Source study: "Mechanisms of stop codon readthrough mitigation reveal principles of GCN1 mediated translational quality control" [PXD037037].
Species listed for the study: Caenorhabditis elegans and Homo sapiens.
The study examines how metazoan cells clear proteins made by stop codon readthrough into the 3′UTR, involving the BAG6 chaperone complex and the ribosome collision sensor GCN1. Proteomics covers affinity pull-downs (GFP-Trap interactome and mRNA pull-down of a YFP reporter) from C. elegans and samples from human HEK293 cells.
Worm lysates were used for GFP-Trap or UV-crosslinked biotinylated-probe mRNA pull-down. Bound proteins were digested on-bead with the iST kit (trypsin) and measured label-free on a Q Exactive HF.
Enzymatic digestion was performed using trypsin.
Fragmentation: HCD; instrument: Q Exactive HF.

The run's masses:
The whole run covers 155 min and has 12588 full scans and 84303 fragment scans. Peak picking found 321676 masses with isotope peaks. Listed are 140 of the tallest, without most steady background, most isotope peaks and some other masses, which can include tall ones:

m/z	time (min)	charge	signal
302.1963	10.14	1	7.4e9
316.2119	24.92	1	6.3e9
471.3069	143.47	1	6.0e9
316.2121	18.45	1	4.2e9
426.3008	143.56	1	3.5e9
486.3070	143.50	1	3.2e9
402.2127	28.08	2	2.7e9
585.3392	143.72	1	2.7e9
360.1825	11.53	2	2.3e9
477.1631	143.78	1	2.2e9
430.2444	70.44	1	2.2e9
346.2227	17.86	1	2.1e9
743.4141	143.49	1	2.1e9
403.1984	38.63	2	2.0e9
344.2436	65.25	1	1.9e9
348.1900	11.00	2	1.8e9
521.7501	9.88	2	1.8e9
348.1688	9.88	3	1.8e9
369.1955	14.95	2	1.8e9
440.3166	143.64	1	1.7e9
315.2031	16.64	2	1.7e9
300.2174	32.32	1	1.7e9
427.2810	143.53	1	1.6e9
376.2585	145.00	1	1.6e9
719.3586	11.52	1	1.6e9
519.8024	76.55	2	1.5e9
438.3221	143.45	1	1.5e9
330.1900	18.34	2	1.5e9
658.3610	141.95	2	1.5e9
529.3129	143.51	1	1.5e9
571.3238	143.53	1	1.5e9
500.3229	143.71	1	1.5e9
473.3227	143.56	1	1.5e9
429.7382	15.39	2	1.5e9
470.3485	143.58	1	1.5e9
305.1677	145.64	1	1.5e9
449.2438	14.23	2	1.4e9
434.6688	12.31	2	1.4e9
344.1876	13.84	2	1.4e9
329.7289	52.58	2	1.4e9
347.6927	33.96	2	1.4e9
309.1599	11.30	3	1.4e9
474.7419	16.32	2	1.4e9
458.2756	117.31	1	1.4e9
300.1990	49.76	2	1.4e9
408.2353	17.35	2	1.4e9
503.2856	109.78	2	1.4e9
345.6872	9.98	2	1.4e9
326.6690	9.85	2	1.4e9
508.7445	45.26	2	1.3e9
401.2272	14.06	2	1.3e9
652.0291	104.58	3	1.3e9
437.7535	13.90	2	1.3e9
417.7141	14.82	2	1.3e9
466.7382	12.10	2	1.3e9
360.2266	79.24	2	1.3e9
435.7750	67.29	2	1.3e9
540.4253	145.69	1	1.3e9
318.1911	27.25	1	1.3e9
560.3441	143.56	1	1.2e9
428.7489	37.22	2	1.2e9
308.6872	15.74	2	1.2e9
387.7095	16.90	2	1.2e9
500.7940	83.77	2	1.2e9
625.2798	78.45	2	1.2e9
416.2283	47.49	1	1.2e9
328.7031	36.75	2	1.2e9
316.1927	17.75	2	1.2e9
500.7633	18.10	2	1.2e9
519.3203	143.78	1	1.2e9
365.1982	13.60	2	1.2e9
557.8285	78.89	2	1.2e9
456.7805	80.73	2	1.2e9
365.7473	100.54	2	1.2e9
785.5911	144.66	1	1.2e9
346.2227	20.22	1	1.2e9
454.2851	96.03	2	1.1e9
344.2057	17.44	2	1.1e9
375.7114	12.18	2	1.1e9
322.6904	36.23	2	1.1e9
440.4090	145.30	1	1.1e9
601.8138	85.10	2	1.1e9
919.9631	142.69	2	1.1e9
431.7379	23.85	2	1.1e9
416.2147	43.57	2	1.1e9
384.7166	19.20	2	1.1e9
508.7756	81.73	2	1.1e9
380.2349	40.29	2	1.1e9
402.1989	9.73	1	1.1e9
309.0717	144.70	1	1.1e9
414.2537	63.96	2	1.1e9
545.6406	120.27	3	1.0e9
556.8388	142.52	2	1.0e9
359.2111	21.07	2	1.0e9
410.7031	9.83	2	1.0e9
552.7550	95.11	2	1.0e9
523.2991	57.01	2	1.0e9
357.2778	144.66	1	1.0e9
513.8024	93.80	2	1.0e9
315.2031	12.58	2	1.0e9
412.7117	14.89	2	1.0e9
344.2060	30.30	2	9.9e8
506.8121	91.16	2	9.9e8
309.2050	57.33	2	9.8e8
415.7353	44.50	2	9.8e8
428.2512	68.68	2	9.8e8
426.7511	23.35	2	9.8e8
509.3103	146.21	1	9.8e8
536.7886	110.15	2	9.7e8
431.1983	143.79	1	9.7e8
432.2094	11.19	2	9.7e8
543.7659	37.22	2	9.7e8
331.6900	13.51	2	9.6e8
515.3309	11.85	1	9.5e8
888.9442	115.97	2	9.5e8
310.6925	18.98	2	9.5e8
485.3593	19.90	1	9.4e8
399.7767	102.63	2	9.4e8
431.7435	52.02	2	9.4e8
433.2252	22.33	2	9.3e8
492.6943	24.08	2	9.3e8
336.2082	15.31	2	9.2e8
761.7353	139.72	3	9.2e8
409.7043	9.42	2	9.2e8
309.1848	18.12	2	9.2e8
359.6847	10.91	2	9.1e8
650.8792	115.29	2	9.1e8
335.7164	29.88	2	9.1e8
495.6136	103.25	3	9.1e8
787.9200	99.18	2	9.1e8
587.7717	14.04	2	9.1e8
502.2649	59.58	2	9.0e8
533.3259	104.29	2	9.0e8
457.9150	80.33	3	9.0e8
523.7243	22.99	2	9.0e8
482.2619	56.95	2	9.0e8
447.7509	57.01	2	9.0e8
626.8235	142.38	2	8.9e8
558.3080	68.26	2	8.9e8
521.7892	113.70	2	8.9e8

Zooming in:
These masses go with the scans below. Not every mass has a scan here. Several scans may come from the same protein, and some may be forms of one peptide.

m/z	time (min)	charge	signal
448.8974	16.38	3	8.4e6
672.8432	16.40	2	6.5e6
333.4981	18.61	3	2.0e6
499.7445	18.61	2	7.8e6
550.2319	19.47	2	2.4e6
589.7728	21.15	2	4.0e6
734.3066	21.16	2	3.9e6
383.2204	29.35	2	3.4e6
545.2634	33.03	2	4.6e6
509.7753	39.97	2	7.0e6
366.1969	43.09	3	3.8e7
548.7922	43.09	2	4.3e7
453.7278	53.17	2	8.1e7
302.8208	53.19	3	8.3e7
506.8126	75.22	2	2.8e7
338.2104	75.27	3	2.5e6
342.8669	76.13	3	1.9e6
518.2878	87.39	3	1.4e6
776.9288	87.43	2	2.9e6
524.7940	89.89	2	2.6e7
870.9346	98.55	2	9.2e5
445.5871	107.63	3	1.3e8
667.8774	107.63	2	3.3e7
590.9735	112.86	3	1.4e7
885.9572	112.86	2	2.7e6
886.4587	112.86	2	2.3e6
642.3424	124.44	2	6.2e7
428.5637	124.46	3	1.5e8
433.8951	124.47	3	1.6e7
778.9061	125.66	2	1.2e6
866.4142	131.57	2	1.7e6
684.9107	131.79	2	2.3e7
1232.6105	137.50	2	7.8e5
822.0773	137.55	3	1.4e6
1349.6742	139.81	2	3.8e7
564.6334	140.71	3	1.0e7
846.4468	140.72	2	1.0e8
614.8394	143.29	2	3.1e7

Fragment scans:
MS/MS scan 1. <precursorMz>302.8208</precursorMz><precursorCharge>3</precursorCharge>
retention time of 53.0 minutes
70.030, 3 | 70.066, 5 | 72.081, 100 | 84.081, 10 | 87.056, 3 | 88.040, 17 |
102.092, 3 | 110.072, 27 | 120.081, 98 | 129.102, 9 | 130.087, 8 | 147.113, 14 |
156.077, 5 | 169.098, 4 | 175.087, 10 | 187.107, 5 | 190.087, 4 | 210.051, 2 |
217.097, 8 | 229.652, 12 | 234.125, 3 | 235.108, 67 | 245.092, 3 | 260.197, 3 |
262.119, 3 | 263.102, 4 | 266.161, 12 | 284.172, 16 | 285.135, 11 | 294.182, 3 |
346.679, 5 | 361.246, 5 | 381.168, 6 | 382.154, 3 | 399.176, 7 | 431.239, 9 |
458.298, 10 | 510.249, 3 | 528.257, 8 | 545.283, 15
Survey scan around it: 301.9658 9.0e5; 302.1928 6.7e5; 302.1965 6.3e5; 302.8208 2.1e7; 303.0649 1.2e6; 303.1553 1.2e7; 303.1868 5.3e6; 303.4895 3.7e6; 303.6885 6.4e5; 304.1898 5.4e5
Peak identities: 72.081 immonium V, 84.081 immonium K-NH3, 87.056 immonium N, 88.040 immonium D, 110.072 immonium H, 120.081 immonium F, 129.102 y1-H2O, 130.087 y1-NH3, 147.113 y1, 187.107 a2, 234.125 internal FN-CO, 235.108 internal DF-CO, 262.119 internal FN, 263.102 internal DF, 266.161 y2-H2O, 284.172 y2, 285.135 internal FH, 346.679 y5²⁺, 399.176 internal NFH, 431.239 y3, 528.257 y4-NH3, 545.283 y4
Likeliest peptide: VDFNFHK
Assignment confidence: high, 99%
Protein: Galectin (lec-5, G5EFI4)

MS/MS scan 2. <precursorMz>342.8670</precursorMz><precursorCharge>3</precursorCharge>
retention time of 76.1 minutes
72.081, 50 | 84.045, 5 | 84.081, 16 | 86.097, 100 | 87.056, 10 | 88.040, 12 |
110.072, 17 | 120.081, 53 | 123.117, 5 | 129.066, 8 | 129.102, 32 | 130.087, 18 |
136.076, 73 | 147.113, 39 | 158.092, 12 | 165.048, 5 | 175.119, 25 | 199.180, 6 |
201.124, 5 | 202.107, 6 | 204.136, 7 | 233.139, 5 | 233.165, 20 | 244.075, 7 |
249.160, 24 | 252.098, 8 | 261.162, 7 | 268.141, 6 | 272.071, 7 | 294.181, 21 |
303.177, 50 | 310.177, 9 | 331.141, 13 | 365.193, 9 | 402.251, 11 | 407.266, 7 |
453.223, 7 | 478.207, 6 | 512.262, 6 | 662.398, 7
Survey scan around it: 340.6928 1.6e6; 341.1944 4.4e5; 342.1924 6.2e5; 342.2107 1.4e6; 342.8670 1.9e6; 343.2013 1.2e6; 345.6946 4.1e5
Peak identities: 72.081 immonium V, 86.097 immonium L/I, 87.056 a1, 110.072 immonium H, 120.081 immonium F, 129.066 internal GA, 158.092 y1-NH3, 175.119 y1, 233.165 internal FL-CO, 261.162 internal FL, 303.177 y3, 365.193 b3, 512.262 b4, 662.398 y6
Likeliest peptide: NLHFLVGAR
Assignment confidence: high, 98%
Protein: SAP domain-containing ribonucleoprotein (ccar-1, A0A0S4XR43)

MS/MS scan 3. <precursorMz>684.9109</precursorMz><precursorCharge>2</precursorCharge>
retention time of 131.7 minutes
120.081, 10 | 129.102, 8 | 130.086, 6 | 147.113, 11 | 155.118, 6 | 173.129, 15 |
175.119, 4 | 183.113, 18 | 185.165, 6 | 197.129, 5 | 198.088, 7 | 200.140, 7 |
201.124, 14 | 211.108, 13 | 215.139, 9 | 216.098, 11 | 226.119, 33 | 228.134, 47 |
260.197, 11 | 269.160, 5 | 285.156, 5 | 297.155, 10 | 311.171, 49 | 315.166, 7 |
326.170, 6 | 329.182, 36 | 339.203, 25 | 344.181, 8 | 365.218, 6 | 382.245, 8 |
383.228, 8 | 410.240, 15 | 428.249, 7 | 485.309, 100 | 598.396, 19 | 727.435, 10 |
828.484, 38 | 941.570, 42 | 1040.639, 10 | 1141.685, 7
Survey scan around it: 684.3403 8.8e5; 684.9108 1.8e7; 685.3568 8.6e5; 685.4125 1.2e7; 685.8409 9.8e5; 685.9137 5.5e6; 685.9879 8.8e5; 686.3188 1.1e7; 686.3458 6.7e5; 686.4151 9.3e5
Peak identities: 129.102 y1-H2O, 130.086 y1-NH3, 147.113 y1, 173.129 internal TV-CO, 183.113 internal TV-H2O, 197.129 internal IT-H2O, 198.088 internal NT-H2O, 200.140 a2, 201.124 internal TV, 211.108 b2-NH3, 215.139 internal IT, 216.098 internal NT, 226.119 internal PQ, 228.134 b2, 260.197 y2, 297.155 internal NTV-H2O, 311.171 b3-H2O, 315.166 internal NTV, 326.170 internal ITE-H2O, 329.182 b3, 339.203 internal LPQ, 344.181 internal ITE, 410.240 b4-H2O, 428.249 b4, 485.309 y4, 598.396 y5, 727.435 y6, 828.484 y7, 941.570 y8, 1040.639 y9, 1141.685 y10
Likeliest peptide: LNTVITELPQLK
Assignment confidence: high, 99%
Protein: GMP reductase (gmpr-1, O16294)

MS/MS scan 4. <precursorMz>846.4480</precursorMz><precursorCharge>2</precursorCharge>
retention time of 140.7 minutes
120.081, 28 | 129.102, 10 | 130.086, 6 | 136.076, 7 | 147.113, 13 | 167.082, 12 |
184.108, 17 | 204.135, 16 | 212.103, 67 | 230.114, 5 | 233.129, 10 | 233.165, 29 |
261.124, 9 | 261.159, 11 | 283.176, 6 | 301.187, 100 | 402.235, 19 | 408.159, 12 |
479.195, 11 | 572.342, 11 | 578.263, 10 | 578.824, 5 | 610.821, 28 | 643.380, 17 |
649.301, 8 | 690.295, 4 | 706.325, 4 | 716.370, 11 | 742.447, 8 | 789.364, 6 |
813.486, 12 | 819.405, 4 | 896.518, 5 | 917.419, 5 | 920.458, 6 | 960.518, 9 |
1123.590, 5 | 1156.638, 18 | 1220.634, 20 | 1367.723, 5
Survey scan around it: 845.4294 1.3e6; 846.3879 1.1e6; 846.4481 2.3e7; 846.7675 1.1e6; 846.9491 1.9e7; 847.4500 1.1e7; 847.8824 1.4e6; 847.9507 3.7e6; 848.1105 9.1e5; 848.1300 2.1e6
Peak identities: 120.081 immonium F, 129.102 y1-H2O, 130.086 y1-NH3, 136.076 immonium Y, 147.113 y1, 184.108 internal PN-CO, 204.135 y2, 212.103 internal PN, 233.129 internal PY-CO, 233.165 a2, 261.124 internal PY, 261.159 b2, 283.176 y3-H2O, 301.187 y3, 402.235 y4, 408.159 internal PYM[Oxidation], 479.195 internal PYM[Oxidation]A, 572.342 y6, 578.263 internal PYM[Oxidation]AV, 578.824 y12-CH4SO²⁺, 610.821 y12²⁺, 643.380 y7, 649.301 internal PYM[Oxidation]AVA, 690.295 internal PNPYM[Oxidation]A, 716.370 y14²⁺, 742.447 y8, 813.486 y9, 896.518 y10-CH4SO, 960.518 y10, 1123.590 y11, 1156.638 y12-CH4SO, 1220.634 y12
Likeliest peptide: IFPNPYM[Oxidation]AVAGLTPGK
Assignment confidence: high, 99%
Protein: Galectin (lec-5, G5EFI4)

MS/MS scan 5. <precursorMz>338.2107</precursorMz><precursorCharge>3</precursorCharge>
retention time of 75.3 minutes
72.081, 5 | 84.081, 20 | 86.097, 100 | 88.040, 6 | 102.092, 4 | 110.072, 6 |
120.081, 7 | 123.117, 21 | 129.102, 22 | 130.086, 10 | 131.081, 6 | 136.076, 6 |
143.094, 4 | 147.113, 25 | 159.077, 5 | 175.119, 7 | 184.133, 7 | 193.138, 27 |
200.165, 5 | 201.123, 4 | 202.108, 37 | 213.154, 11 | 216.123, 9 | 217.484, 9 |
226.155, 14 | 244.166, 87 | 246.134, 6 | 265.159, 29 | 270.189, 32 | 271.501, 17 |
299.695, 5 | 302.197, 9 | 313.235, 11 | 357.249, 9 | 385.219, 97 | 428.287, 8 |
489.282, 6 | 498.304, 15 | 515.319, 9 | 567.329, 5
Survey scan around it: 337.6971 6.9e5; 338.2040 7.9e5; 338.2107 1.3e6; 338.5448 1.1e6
Peak identities: 84.081 immonium K-NH3, 86.097 immonium L/I, 88.040 immonium D, 129.102 y1-H2O, 130.086 y1-NH3, 131.081 internal SA-CO, 147.113 y1, 159.077 internal SA, 201.123 internal IS, 226.155 y2-H2O, 244.166 y2, 270.189 b2, 357.249 y3, 385.219 b3, 428.287 y4, 498.304 b4, 515.319 y5, 567.329 b5-H2O
Likeliest peptide: RLDISALPK
Assignment confidence: high, 99%
Protein: Galectin (lec-5, G5EFI4)

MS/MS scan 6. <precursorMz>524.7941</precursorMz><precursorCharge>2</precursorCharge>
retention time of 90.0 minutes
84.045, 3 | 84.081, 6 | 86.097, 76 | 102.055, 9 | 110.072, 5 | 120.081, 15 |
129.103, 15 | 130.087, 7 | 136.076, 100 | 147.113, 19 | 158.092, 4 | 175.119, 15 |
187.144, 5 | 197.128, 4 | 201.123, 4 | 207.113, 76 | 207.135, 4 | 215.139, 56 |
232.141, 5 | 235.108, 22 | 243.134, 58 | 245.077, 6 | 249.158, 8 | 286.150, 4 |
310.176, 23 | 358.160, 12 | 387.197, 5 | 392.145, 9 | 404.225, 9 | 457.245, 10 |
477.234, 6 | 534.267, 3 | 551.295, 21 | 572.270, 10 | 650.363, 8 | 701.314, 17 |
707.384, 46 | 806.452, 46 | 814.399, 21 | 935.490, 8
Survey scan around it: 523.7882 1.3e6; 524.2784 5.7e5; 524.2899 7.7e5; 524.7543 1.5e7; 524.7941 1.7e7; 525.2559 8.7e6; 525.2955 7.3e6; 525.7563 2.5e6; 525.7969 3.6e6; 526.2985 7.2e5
Peak identities: 84.045 immonium E-H2O, 86.097 immonium L/I, 102.055 immonium E, 120.081 immonium F, 158.092 y1-NH3, 175.119 y1, 215.139 a2, 243.134 b2, 286.150 y2-NH3, 387.197 y3-NH3, 404.225 y3, 534.267 y4-NH3, 551.295 y4, 650.363 y5, 707.384 y6, 806.452 y7, 935.490 y8
Likeliest peptide: LEVGVFTQR
Assignment confidence: high, 99%
Protein: Galectin (lec-5, G5EFI4)
Likely co-fragmented peptide: AYIEDFYK (2+, m/z 524.75): 147.113 y1, 235.108 b2, 310.176 y2, 457.245 y3, 477.234 b4, 572.270 y4, 701.314 y5, 814.399 y6

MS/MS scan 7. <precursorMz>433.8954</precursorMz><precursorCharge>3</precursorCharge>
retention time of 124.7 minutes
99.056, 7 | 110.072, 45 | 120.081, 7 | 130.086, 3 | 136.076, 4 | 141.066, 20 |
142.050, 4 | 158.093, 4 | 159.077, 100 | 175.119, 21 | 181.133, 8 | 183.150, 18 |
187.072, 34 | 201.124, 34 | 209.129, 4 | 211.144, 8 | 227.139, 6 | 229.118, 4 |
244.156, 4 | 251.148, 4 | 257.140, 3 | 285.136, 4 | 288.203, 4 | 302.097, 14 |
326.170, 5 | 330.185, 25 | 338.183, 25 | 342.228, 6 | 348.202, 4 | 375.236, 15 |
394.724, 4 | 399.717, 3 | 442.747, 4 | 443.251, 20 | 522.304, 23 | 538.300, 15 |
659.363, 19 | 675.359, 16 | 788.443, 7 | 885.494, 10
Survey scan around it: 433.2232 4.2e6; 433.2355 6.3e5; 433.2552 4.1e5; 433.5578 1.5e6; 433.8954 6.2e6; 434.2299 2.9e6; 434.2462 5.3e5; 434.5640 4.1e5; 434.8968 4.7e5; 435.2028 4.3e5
Peak identities: 110.072 immonium H, 120.081 immonium F, 158.093 y1-NH3, 159.077 a2, 175.119 y1, 183.150 internal LP-CO, 187.072 b2, 201.124 internal SI, 211.144 internal LP, 229.118 internal DL, 288.203 y2, 302.097 b3, 326.170 internal DLP, 338.183 y5²⁺, 375.236 y3, 394.724 y6²⁺, 443.251 y7²⁺, 522.304 y4, 675.359 y5, 788.443 y6, 885.494 y7
Likeliest peptide: DADLPLH[Oxidation]FSIR
Assignment confidence: medium, 70%
Protein: Galectin (lec-5, G5EFI4), if the peptide is right

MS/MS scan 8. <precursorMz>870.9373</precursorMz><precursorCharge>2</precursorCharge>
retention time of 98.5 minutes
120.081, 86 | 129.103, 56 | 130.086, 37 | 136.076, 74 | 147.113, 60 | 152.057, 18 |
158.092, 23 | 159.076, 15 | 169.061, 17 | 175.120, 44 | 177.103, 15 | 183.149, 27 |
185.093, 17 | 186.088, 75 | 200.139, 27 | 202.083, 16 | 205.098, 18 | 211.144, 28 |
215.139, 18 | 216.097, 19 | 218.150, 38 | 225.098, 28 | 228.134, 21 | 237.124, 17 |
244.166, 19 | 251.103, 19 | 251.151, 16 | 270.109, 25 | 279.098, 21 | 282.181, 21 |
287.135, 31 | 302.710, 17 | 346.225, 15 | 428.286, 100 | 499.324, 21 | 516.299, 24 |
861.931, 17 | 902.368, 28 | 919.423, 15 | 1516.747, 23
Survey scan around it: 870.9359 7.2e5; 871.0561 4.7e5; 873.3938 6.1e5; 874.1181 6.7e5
Peak identities: none made
Likeliest peptide: unidentified

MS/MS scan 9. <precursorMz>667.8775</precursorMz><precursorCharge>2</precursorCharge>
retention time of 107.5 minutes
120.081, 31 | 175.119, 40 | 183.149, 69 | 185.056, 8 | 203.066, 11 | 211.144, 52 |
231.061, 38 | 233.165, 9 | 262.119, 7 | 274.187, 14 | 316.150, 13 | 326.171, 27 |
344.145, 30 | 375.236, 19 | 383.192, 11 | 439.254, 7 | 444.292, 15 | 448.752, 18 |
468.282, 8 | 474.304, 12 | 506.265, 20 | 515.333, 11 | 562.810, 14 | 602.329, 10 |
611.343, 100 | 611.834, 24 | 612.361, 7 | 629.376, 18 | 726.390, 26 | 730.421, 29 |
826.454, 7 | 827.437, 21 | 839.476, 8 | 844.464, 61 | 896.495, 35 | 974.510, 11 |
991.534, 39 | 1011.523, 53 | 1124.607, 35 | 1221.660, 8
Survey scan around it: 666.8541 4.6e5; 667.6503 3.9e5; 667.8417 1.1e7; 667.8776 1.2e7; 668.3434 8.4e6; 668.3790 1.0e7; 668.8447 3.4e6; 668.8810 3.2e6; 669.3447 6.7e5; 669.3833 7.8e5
Peak identities: 175.119 y1, 183.149 a2, 211.144 b2, 326.171 internal PLD, 375.236 y3, 383.192 internal PLDG, 439.254 b4, 448.752 y8²⁺, 474.304 y4, 506.265 y9²⁺, 562.810 y10²⁺, 602.329 y11-H2O²⁺, 726.390 y6, 839.476 y7, 896.495 y8, 1011.523 y9, 1124.607 y10, 1221.660 y11
Likeliest peptide: LPLDGIDHVSIR
Assignment confidence: high, 99%
Protein: Galectin (lec-5, G5EFI4)
Likely co-fragmented peptide: DDLFNTNAGIVR (2+, m/z 667.84): 231.061 b2, 274.187 y2, 344.145 b3, 444.292 y4, 515.333 y5, 629.376 y6, 730.421 y7, 844.464 y8, 991.534 y9

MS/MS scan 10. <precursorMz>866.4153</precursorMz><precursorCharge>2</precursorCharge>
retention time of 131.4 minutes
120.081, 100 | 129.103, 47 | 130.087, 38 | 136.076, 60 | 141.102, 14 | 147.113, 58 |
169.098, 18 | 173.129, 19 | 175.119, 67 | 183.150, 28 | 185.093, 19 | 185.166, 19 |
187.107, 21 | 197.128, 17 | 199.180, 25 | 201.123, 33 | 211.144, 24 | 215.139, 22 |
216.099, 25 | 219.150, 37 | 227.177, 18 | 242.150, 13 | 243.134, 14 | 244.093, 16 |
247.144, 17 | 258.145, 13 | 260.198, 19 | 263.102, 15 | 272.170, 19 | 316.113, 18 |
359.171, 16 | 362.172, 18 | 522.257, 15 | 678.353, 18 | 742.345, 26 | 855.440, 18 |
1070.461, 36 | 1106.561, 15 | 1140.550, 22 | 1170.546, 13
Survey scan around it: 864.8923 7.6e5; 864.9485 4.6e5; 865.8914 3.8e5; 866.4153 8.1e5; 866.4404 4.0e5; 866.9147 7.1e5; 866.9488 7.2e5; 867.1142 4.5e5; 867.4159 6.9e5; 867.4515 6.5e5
Peak identities: 120.081 immonium F, 129.103 y1-H2O, 130.087 y1-NH3, 136.076 immonium Y, 147.113 y1, 219.150 a2, 247.144 b2, 260.198 y2, 316.113 internal DEA, 362.172 b3, 522.257 y4, 742.345 y6, 855.440 y7
Likeliest peptide: VFDEASEVLGYDM[Oxidation]LK
Assignment confidence: high, 99%
Protein: [acyl-carrier-protein] S-malonyltransferase (mcat-1, Q8ITY6)

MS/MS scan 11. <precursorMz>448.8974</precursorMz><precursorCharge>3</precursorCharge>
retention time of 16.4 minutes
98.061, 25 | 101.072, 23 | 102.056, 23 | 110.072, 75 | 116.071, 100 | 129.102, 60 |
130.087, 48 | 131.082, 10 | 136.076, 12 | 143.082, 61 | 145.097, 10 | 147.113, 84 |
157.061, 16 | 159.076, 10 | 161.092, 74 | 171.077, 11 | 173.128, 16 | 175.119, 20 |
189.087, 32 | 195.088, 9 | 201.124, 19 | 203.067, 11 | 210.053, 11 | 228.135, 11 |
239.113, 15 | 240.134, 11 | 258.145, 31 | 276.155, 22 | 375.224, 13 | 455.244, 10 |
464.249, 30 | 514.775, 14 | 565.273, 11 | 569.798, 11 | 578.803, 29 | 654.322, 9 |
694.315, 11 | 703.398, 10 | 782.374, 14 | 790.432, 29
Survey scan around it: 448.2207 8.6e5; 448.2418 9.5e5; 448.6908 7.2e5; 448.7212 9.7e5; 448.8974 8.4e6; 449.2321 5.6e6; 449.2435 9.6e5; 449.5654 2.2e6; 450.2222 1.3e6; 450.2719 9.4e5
Peak identities: 101.072 immonium Q, 102.056 immonium E, 110.072 immonium H, 129.102 y1-H2O, 130.087 y1-NH3, 131.082 internal TG-CO, 147.113 y1, 159.076 internal TG, 161.092 a2, 171.077 b2-H2O, 173.128 internal TV-CO, 189.087 b2, 201.124 internal TV, 228.135 internal VQ, 239.113 internal TH, 258.145 y2-H2O, 276.155 y2, 375.224 y3, 455.244 y8-H2O²⁺, 464.249 y8²⁺, 514.775 y9²⁺, 569.798 y11-H2O²⁺, 578.803 y11²⁺, 703.398 y6, 790.432 y7
Likeliest peptide: STGATHSTVQVEK
Assignment confidence: high, 99%
Protein: Proton-coupled zinc antiporter SLC30A5 (slc-30a5, Q8WQB6)

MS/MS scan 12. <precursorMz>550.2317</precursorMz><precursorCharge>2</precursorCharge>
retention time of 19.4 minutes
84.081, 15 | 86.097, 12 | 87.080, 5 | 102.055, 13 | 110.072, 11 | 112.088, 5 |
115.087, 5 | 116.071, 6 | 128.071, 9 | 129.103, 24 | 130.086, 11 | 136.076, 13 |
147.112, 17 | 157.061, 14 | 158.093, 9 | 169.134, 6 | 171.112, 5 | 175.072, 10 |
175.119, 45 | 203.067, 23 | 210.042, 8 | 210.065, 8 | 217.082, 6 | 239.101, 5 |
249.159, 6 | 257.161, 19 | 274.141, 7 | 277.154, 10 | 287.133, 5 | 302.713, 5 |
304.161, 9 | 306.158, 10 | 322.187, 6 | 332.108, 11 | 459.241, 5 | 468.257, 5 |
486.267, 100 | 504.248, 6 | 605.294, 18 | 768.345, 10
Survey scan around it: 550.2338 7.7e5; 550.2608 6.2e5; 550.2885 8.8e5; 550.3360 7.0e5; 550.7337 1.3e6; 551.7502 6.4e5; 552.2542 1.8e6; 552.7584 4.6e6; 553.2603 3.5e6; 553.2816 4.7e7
Peak identities: 102.055 immonium E, 112.088 immonium R-NH3, 136.076 immonium Y, 158.093 y1-NH3, 175.072 a2, 175.119 y1, 203.067 b2, 287.133 y2-NH3, 304.161 y2, 332.108 b3, 504.248 y4, 605.294 y5, 768.345 y6
Likeliest peptide: SDEYTAEER
Assignment confidence: high, 99%
Protein: Ribosomal protein L13 (mrpl-13, Q95QL2)

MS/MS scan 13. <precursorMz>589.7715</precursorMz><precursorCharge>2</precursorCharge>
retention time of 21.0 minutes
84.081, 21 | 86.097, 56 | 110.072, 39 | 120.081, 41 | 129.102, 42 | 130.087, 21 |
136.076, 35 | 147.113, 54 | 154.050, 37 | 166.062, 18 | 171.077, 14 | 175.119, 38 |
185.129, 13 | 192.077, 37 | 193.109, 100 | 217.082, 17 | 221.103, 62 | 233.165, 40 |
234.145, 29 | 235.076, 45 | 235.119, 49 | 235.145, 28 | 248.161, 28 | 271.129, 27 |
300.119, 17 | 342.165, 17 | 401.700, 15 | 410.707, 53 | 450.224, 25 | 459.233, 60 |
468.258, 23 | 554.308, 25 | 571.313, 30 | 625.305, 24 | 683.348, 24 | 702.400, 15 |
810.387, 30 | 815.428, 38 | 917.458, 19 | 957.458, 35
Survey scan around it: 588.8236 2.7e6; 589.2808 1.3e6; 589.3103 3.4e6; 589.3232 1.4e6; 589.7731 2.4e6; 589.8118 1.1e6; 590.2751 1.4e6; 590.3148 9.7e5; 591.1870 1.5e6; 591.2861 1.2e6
Peak identities: 84.081 immonium K-NH3, 129.102 y1-H2O, 130.087 y1-NH3, 147.113 y1, 171.077 b2-CH4SO, 235.076 b2, 300.119 b3-CH4SO, 815.428 y9
Likeliest peptide: SM[Oxidation]EPADSGAAVK
Assignment confidence: fairly high, 90%
Protein: SAP domain-containing ribonucleoprotein (ccar-1, A0A0S4XR43)

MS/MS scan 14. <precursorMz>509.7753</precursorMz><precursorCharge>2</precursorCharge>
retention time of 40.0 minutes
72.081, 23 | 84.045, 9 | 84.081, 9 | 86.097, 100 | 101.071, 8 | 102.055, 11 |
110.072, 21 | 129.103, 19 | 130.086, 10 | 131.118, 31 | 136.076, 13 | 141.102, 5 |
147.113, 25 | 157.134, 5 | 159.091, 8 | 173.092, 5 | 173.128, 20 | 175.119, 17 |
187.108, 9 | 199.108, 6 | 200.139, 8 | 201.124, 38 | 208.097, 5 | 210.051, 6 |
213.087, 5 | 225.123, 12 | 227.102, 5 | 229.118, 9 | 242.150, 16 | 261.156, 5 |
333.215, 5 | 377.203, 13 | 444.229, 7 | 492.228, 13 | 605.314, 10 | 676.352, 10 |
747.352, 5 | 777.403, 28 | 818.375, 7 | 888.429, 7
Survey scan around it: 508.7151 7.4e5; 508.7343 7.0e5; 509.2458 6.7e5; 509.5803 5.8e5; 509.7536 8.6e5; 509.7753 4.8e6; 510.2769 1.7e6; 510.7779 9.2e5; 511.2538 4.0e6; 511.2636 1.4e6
Peak identities: 84.045 immonium E-H2O, 84.081 immonium K-NH3, 86.097 immonium L/I, 101.071 immonium Q, 102.055 immonium E, 129.103 y1-H2O, 130.086 y1-NH3, 147.113 y1, 173.092 internal TA, 201.124 internal LD-CO, 225.123 b2-NH3, 229.118 internal LD, 242.150 b2, 377.203 y3, 444.229 y8-H2O²⁺, 492.228 y4, 605.314 y5, 676.352 y6, 777.403 y7, 888.429 y8-NH3
Likeliest peptide: LQTALDTEK
Assignment confidence: high, 99%
Protein: SAP domain-containing ribonucleoprotein (ccar-1, A0A0S4XR43)

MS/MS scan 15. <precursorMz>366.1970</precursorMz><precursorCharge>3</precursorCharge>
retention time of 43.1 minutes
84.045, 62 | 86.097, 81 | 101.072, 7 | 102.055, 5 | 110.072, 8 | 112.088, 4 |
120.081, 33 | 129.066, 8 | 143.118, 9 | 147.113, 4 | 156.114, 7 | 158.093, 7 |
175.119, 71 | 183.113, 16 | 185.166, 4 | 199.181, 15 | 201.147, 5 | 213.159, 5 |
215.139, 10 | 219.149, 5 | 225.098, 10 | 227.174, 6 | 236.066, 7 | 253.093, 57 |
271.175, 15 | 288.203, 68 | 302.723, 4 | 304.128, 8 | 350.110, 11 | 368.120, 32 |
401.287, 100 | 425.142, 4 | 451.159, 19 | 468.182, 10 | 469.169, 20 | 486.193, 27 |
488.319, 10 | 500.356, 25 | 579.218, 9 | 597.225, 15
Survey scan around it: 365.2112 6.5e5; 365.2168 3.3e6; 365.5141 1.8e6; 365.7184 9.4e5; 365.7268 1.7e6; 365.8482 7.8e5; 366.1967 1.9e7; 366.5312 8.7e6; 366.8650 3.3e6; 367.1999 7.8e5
Peak identities: 84.045 immonium Q-NH3, 86.097 immonium L/I, 101.072 immonium Q, 110.072 immonium H, 112.088 immonium R-NH3, 158.093 y1-NH3, 175.119 y1, 185.166 internal VL-CO, 199.181 internal LI-CO, 201.147 y3²⁺, 213.159 internal VL, 225.098 a2, 227.174 internal LI, 253.093 b2, 271.175 y2-NH3, 288.203 y2, 350.110 b3-H2O, 368.120 b3, 401.287 y3, 451.159 b4-H2O, 469.169 b4, 500.356 y4, 579.218 b5-H2O, 597.225 b5
Likeliest peptide: DHDTQVLIR
Assignment confidence: high, 99%
Protein: L-type lectin-like domain-containing protein (ile-2, Q22170)

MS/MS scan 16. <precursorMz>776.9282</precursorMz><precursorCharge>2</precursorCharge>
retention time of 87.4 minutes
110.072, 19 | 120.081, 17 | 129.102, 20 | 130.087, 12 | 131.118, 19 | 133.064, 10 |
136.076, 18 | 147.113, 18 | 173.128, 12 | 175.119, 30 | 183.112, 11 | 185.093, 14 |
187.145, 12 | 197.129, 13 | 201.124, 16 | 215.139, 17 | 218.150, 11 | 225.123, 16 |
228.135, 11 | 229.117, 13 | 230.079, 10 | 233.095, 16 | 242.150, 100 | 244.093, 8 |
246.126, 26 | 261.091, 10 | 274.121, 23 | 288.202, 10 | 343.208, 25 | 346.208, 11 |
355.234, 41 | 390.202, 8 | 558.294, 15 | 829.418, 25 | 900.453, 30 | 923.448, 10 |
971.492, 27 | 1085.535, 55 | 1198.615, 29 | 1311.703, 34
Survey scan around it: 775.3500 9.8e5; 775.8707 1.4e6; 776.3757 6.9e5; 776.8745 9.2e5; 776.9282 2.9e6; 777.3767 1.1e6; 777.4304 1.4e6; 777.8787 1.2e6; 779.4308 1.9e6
Peak identities: 175.119 y1, 225.123 b2-NH3, 228.135 internal LN, 242.150 b2, 343.208 y3, 355.234 b3, 829.418 y7, 900.453 y8, 971.492 y9, 1085.535 y10, 1198.615 y11, 1311.703 y12
Likeliest peptide: IQLLNAATQQEPAR
Assignment confidence: high, 99%
Protein: SAP domain-containing ribonucleoprotein (ccar-1, A0A0S4XR43)

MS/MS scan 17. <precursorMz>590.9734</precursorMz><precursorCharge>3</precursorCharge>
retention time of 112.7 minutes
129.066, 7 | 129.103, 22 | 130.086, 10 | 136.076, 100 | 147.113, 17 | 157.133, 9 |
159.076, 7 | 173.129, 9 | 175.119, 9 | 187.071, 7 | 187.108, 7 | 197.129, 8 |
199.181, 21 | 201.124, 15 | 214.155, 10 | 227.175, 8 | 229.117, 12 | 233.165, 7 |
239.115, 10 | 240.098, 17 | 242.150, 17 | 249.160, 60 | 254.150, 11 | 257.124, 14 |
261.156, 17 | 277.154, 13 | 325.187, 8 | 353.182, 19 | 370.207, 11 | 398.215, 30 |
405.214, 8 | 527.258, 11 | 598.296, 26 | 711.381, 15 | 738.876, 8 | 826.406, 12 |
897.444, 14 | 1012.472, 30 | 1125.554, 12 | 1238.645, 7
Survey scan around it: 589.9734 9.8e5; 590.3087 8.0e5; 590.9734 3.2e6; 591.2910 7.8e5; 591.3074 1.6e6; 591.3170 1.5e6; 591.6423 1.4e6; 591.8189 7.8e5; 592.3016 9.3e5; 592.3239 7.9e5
Peak identities: 129.103 y1-H2O, 130.086 y1-NH3, 136.076 immonium Y, 147.113 y1, 159.076 internal DA-CO, 187.071 internal DA, 187.108 y2-NH3, 199.181 internal LI-CO, 201.124 internal ID-CO, 214.155 internal LQ-CO, 227.175 internal LI, 229.117 internal ID, 242.150 internal LQ, 249.160 a2, 257.124 internal QQ, 261.156 y3, 277.154 b2, 370.207 internal LQQ, 398.215 y4, 405.214 b3, 527.258 y5, 598.296 y6, 711.381 y7, 738.876 y14-H2O²⁺, 826.406 y8, 897.444 y9, 1012.472 y10, 1125.554 y11, 1238.645 y12
Likeliest peptide: YLQQLIDADLAEHGGK
Assignment confidence: high, 99%
Protein: Glycolipid transfer protein domain-containing protein (CELE_Y82E9BR.14, Q9BKS2)

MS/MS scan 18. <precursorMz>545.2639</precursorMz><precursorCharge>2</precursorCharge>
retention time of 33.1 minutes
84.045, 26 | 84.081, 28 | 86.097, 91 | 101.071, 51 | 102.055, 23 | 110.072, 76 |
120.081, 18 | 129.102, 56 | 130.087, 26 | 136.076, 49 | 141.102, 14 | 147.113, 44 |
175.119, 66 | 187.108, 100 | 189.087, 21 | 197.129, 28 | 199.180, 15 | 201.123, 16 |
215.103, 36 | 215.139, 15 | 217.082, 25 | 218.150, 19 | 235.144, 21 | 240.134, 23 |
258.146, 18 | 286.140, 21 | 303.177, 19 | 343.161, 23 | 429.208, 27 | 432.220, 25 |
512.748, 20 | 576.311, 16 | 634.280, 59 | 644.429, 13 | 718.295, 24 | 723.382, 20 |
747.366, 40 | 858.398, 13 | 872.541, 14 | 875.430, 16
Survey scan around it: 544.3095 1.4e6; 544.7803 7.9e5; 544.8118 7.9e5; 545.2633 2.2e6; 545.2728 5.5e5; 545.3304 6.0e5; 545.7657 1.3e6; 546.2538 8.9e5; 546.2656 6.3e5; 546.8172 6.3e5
Peak identities: 84.045 immonium E-H2O, 86.097 immonium L/I, 101.071 immonium Q, 102.055 immonium E, 175.119 y1, 187.108 a2, 201.123 internal IS, 215.103 b2, 303.177 y2, 343.161 b3, 429.208 y7-H2O²⁺, 432.220 y3, 634.280 y5, 747.366 y6, 858.398 y7-NH3, 875.430 y7
Likeliest peptide: DVQISDEQR
Assignment confidence: high, 99%
Protein: Alpha,alpha-trehalose-phosphate synthase [UDP-forming] 2 (tps-2, O45380)

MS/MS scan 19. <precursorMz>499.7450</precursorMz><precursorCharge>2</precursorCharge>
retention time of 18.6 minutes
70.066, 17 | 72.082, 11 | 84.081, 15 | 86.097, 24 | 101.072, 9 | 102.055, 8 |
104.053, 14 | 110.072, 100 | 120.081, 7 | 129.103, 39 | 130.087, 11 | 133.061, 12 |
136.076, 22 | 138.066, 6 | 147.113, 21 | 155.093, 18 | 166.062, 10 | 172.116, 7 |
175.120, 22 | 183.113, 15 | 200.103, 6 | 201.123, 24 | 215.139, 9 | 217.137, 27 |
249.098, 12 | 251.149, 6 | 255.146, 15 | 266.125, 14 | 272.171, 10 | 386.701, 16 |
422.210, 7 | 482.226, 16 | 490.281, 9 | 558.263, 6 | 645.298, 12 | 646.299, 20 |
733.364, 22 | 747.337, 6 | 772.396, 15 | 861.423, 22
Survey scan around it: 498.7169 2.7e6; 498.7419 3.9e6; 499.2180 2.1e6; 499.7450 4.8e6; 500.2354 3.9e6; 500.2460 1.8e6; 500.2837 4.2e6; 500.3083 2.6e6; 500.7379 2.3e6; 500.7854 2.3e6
Peak identities: 70.066 immonium P, 101.072 immonium Q, 102.055 immonium E, 110.072 immonium H, 120.081 immonium F, 175.120 y1, 249.098 b2-NH3, 255.146 y2-NH3, 266.125 b2, 272.171 y2, 422.210 y7-H2O²⁺, 490.281 y4, 733.364 y6, 861.423 y7
Likeliest peptide: HQNEAFPR
Assignment confidence: high, 99%
Protein: [acyl-carrier-protein] S-malonyltransferase (mcat-1, Q8ITY6)

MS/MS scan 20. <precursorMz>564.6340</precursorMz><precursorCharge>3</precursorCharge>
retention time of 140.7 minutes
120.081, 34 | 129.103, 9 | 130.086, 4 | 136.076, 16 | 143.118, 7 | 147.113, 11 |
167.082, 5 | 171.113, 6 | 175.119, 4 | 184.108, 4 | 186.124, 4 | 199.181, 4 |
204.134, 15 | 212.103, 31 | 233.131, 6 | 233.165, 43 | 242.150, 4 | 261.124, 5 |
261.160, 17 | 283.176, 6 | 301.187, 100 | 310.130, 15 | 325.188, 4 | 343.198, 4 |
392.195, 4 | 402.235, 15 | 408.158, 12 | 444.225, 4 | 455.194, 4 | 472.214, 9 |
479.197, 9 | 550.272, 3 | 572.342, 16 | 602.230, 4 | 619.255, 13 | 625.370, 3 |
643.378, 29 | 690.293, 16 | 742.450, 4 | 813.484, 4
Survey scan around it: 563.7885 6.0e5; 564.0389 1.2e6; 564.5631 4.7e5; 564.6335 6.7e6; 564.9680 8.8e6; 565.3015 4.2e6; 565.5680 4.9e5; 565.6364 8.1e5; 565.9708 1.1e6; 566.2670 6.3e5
The same neutral mass as scan 4, at another charge and at about the same time. Shared peaks include scan 4's y1, y2, y3, y4, y6, y7, y8 and y9.
Peak identities: 120.081 immonium F, 129.103 y1-H2O, 130.086 y1-NH3, 136.076 immonium Y, 143.118 internal AV-CO, 147.113 y1, 171.113 internal AV, 184.108 internal PN-CO, 186.124 y2-H2O, 204.134 y2, 212.103 internal PN, 233.131 internal PY-CO, 233.165 a2, 242.150 internal AVA, 261.124 internal PY, 261.160 b2, 283.176 y3-H2O, 301.187 y3, 343.198 internal AGLT, 402.235 y4, 408.158 internal PYM[Oxidation], 479.197 internal PYM[Oxidation]A, 572.342 y6, 619.255 internal PNPYM[Oxidation], 625.370 y7-H2O, 643.378 y7, 690.293 internal PNPYM[Oxidation]A, 742.450 y8, 813.484 y9
Likeliest peptide: IFPNPYM[Oxidation]AVAGLTPGK
Assignment confidence: high, 99%
Protein: Galectin (lec-5, G5EFI4)

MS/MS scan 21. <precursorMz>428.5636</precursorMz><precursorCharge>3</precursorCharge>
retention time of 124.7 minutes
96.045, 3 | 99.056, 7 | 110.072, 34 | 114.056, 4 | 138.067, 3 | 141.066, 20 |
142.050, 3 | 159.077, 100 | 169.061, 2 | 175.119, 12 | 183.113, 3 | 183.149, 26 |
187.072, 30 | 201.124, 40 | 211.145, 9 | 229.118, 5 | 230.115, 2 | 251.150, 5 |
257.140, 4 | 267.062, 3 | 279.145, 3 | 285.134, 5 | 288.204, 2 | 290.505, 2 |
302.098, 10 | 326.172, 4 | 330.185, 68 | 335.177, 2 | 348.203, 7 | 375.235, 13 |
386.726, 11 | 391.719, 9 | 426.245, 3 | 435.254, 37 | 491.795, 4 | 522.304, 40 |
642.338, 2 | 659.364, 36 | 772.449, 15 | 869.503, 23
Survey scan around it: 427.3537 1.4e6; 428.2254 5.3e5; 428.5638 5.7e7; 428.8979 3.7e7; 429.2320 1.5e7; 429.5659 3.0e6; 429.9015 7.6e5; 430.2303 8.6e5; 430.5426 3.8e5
Peak identities: 110.072 immonium H, 159.077 a2, 169.061 b2-H2O, 175.119 y1, 183.113 internal SI-H2O, 183.149 internal LP-CO, 187.072 b2, 201.124 internal SI, 211.145 internal LP, 229.118 internal DL, 251.150 internal LH, 257.140 internal HF-CO, 285.134 internal HF, 288.204 y2, 302.098 b3, 326.172 internal DLP, 330.185 y5²⁺, 348.203 internal PLH, 375.235 y3, 386.726 y6²⁺, 426.245 y7-H2O²⁺, 435.254 y7²⁺, 491.795 y8²⁺, 522.304 y4, 642.338 y5-NH3, 659.364 y5, 772.449 y6, 869.503 y7
Likeliest peptide: DADLPLHFSIR
Assignment confidence: high, 99%
Protein: Galectin (lec-5, G5EFI4)

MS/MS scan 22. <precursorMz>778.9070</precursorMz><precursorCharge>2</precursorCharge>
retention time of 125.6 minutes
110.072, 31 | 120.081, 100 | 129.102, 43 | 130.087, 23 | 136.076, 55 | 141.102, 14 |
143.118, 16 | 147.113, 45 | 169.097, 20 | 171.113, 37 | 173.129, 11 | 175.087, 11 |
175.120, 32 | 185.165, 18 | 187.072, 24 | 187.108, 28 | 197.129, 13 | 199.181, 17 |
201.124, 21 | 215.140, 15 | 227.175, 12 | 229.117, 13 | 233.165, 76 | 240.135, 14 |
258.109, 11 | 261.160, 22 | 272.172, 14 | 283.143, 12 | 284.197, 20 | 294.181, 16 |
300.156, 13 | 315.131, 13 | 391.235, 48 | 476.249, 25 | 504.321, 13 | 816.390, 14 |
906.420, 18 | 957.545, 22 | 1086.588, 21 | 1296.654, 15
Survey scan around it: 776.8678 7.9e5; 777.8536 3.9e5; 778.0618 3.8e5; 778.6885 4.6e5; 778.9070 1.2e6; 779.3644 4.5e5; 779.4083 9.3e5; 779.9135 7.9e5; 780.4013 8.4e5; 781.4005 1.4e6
Peak identities: 120.081 immonium F, 129.102 y1-H2O, 130.087 y1-NH3, 136.076 immonium Y, 143.118 internal IG-CO, 147.113 y1, 171.113 internal IG, 187.072 internal GE, 233.165 a2, 258.109 internal EQ, 261.160 b2, 294.181 y2, 300.156 internal IGE, 315.131 internal GEQ, 391.235 y3, 504.321 y4, 1296.654 y10
Likeliest peptide: FIGEQEYK[Carboxymethyl]LPFK
Assignment confidence: very low, 35%
Protein: Galectin (lec-5, G5EFI4), if the peptide is right

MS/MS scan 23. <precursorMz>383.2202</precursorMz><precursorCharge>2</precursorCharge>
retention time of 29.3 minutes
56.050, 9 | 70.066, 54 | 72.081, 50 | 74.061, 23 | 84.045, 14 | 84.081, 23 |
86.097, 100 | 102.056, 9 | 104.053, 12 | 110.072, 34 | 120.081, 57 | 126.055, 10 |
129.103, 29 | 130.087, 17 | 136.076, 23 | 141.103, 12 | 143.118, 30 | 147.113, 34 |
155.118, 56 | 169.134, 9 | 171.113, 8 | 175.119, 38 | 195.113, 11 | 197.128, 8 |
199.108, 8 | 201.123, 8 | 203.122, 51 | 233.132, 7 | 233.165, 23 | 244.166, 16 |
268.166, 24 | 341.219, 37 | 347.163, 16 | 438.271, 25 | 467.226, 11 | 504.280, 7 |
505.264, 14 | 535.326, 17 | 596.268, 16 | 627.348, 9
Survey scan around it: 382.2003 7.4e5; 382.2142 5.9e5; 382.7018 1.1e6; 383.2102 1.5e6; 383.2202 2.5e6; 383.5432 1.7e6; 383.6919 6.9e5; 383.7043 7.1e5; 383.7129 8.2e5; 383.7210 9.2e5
Peak identities: 70.066 immonium P, 72.081 immonium V, 84.081 immonium K-NH3, 104.053 immonium M, 129.103 y1-H2O, 130.087 y1-NH3, 147.113 y1, 203.122 a2, 244.166 y2, 268.166 y5²⁺, 341.219 y3, 438.271 y4, 535.326 y5
Likeliest peptide: VMPPPPK
Assignment confidence: high, 99%
Protein: SAP domain-containing ribonucleoprotein (ccar-1, A0A0S4XR43)

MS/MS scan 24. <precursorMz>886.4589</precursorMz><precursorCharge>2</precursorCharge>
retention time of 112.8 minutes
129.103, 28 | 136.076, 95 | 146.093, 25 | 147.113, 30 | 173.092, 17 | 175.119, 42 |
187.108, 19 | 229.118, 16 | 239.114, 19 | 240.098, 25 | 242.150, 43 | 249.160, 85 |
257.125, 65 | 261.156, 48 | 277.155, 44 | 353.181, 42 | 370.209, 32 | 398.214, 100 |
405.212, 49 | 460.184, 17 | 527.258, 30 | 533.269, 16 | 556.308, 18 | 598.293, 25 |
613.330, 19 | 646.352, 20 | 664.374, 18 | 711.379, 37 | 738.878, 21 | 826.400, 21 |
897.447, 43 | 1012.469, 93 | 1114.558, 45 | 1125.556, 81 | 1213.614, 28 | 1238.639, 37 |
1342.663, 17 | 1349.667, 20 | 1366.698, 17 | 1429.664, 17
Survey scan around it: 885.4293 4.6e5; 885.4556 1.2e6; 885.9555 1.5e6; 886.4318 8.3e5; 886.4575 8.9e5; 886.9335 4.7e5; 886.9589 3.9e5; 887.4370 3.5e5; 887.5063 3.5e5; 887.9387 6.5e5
Peak identities: 129.103 y1-H2O, 136.076 immonium Y, 147.113 y1, 187.108 y2-NH3, 229.118 internal ID, 242.150 internal LQ, 249.160 a2, 257.125 internal QQ, 261.156 y3, 277.155 b2, 370.209 internal LQQ, 398.214 y4, 405.212 b3, 527.258 y5, 533.269 b4, 598.293 y6, 646.352 b5, 711.379 y7, 738.878 y14-H2O²⁺, 826.400 y8, 897.447 y9, 1012.469 y10, 1125.556 y11, 1238.639 y12, 1349.667 y13-NH3, 1366.698 y13
Likeliest peptide: YLQQLIDADLAEHGGK selected as M+1
Assignment confidence: high, 99%
Protein: Glycolipid transfer protein domain-containing protein (CELE_Y82E9BR.14, Q9BKS2)

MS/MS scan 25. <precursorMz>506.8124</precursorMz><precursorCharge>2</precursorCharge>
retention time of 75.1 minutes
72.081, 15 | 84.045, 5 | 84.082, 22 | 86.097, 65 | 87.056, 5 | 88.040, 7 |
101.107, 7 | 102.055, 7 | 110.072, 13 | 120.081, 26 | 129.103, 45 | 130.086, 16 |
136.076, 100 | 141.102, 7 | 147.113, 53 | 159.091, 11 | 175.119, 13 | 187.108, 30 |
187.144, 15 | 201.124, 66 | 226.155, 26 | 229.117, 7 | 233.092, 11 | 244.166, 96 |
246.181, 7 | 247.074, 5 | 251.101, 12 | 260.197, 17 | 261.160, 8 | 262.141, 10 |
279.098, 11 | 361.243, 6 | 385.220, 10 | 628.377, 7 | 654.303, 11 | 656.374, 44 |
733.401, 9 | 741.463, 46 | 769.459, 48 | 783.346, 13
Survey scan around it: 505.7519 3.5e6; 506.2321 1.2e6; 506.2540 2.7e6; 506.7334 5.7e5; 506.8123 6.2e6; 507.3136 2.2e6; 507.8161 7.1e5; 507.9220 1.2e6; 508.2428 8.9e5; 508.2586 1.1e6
The same neutral mass as scan 5, in a different charge state and at about the same time. The peaks in common include scan 5's b3, y1 and y2.
Peak identities: 84.082 immonium K-NH3, 86.097 immonium L/I, 88.040 immonium D, 101.107 immonium K, 129.103 y1-H2O, 130.086 y1-NH3, 147.113 y1, 226.155 y2-H2O, 244.166 y2, 385.220 b3, 628.377 a6, 656.374 b6, 741.463 a7, 769.459 b7
Likeliest peptide: RLDISALPK
Assignment confidence: high, 98%
Protein: Galectin (lec-5, G5EFI4)

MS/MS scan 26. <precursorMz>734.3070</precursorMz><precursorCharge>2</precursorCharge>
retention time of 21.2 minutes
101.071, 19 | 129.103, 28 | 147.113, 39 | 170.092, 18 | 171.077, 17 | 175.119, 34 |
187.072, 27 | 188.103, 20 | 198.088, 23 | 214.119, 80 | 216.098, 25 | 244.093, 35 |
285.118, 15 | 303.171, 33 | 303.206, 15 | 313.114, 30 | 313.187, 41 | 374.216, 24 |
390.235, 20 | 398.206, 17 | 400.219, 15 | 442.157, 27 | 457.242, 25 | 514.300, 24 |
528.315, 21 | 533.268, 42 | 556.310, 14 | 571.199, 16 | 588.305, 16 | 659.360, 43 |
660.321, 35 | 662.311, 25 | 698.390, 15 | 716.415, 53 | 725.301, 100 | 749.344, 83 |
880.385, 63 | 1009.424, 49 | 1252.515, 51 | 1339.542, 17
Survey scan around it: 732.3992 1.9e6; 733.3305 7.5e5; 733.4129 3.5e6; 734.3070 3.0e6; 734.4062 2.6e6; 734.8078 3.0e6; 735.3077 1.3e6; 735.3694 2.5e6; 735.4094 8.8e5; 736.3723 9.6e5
Peak identities: 101.071 a1, 175.119 y1, 187.072 internal GE, 188.103 a2, 198.088 b2-H2O, 216.098 b2, 244.093 internal GGE, 313.114 b4-NH3, 442.157 b5-NH3, 533.268 y4, 571.199 b6-NH3, 662.311 y5, 725.301 parent-H2O²⁺, 749.344 y6, 880.385 y7, 1009.424 y8, 1252.515 y11, 1339.542 y12
Likeliest peptide: QSGGEEMSETEQR
Assignment confidence: high, 99%
Protein: Acetyl-CoA hydrolase (CELE_ZK1320.9, Q09657)

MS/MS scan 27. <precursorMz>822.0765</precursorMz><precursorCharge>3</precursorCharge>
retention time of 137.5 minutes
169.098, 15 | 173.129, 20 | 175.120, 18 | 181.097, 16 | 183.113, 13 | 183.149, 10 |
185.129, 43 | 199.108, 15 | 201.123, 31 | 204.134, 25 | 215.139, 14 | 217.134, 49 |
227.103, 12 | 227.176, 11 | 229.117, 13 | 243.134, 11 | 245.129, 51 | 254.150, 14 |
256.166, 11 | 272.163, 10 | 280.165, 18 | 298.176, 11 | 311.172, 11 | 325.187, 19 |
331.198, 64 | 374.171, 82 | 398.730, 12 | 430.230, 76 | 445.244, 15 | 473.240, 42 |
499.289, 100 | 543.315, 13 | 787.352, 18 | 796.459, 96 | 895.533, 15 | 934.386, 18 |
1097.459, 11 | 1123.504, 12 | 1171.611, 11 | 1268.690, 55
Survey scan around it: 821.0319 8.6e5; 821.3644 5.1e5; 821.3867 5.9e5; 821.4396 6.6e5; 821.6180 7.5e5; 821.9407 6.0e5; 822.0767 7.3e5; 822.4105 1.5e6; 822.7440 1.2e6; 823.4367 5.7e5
Peak identities: 169.098 internal PA, 173.129 a2, 181.097 internal PT-H2O, 183.113 b2-H2O, 199.108 internal PT, 201.123 b2, 217.134 internal PF-CO, 229.117 internal EV, 245.129 internal PF, 280.165 internal VPT-H2O, 298.176 internal VPT, 311.172 b3-H2O, 331.198 y3, 374.171 internal PFE, 398.730 y8²⁺, 473.240 internal VPFE, 499.289 y5, 787.352 b7, 796.459 y8, 895.533 y9, 934.386 b8, 1097.459 b9, 1268.690 y12
Likeliest peptide: VTQQTNDM[Oxidation]YVPFEVPTVPAPSK
Assignment confidence: fairly high, 90%
Protein: GMP reductase (gmpr-1, O16294)

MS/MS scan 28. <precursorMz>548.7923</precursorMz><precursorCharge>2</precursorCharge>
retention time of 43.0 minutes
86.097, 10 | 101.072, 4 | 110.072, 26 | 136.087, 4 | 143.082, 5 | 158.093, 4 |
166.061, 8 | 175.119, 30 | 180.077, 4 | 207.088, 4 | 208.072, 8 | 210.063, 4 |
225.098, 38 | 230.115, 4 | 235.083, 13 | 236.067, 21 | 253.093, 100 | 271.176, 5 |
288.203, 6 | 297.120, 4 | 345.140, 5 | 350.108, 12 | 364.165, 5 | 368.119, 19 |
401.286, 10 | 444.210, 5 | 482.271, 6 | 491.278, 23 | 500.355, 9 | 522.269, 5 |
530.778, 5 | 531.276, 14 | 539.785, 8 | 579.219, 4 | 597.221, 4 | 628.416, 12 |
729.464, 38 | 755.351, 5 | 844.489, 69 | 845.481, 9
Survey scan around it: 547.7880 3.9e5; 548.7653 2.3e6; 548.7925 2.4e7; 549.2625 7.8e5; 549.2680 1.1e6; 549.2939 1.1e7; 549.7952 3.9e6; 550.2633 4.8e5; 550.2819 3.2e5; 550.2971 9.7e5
Same neutral mass as scan 15, at another charge and at about the same time. Shared peaks include scan 15's b2, b3, b5, y1, y2, y3 and y4.
Peak identities: 86.097 immonium L/I, 101.072 immonium Q, 110.072 immonium H, 158.093 y1-NH3, 175.119 y1, 225.098 a2, 230.115 internal TQ, 235.083 b2-H2O, 253.093 b2, 271.176 y2-NH3, 288.203 y2, 345.140 internal DTQ, 350.108 b3-H2O, 368.119 b3, 401.286 y3, 444.210 internal DTQV, 482.271 y8-H2O²⁺, 491.278 y8²⁺, 500.355 y4, 539.785 parent-H2O²⁺, 579.219 b5-H2O, 597.221 b5, 628.416 y5, 729.464 y6, 844.489 y7
Likeliest peptide: DHDTQVLIR
Assignment confidence: high, 99%
Protein: L-type lectin-like domain-containing protein (ile-2, Q22170)

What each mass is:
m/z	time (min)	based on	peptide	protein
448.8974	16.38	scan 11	STGATHSTVQVEK	slc-30a5
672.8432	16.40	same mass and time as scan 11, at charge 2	STGATHSTVQVEK	slc-30a5
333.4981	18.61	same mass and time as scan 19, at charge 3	HQNEAFPR	mcat-1
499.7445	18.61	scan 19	HQNEAFPR	mcat-1
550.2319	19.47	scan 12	SDEYTAEER	mrpl-13
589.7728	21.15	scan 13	SM[Oxidation]EPADSGAAVK	ccar-1
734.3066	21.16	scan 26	QSGGEEMSETEQR	Acetyl-CoA hydrolase (Q09657)
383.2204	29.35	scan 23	VMPPPPK	ccar-1
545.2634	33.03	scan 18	DVQISDEQR	tps-2
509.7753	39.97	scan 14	LQTALDTEK	ccar-1
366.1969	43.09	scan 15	DHDTQVLIR	ile-2
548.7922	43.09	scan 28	DHDTQVLIR	ile-2
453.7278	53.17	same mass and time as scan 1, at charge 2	VDFNFHK	lec-5
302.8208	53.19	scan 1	VDFNFHK	lec-5
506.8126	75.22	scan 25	RLDISALPK	lec-5
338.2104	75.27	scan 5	RLDISALPK	lec-5
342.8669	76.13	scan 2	NLHFLVGAR	ccar-1
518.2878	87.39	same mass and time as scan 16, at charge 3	IQLLNAATQQEPAR	ccar-1
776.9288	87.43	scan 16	IQLLNAATQQEPAR	ccar-1
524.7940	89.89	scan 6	LEVGVFTQR	lec-5
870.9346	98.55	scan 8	not assigned	-
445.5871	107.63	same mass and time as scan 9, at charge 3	LPLDGIDHVSIR	lec-5
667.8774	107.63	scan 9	LPLDGIDHVSIR	lec-5
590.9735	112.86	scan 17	YLQQLIDADLAEHGGK	Glycolipid transfer protein domain-containing protein (Q9BKS2)
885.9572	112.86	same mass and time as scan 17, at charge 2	YLQQLIDADLAEHGGK	Glycolipid transfer protein domain-containing protein (Q9BKS2)
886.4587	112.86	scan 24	YLQQLIDADLAEHGGK selected as M+1	Glycolipid transfer protein domain-containing protein (Q9BKS2)
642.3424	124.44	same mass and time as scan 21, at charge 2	DADLPLHFSIR	lec-5
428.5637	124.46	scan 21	DADLPLHFSIR	lec-5
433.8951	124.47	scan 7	DADLPLH[Oxidation]FSIR (uncertain)	lec-5, if the peptide is right
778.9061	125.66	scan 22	FIGEQEYK[Carboxymethyl]LPFK (only a guess)	lec-5, if the peptide is right
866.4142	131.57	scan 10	VFDEASEVLGYDM[Oxidation]LK	mcat-1
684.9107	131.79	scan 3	LNTVITELPQLK	gmpr-1
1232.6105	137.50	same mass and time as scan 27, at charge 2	VTQQTNDM[Oxidation]YVPFEVPTVPAPSK	gmpr-1
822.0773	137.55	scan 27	VTQQTNDM[Oxidation]YVPFEVPTVPAPSK	gmpr-1
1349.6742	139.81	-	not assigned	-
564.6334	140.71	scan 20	IFPNPYM[Oxidation]AVAGLTPGK	lec-5
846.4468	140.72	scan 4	IFPNPYM[Oxidation]AVAGLTPGK	lec-5
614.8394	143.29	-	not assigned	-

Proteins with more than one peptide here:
- Scans 1, 4, 5, 6, 9, 20, 21 and 25: 6 peptides of Galectin (lec-5, G5EFI4). These scans cover residues 69-75, 80-90, 146-166 and 181-205 of its 314 residues. Scans 7 and 22 may belong here too.
- Scans 2, 13, 14, 16 and 23: 5 peptides of SAP domain-containing ribonucleoprotein (ccar-1, A0A0S4XR43). These scans cover residues 159-172, 444-452, 683-691, 1012-1023 and 1138-1144 of its 1215 residues.
- Scans 3 and 27: 2 peptides of GMP reductase (gmpr-1, O16294). These scans cover residues 114-125 and 337-358 of its 358 residues.
- Scans 10 and 19: 2 peptides of [acyl-carrier-protein] S-malonyltransferase (mcat-1, Q8ITY6). These scans cover residues 121-135 and 368-375 of its 405 residues.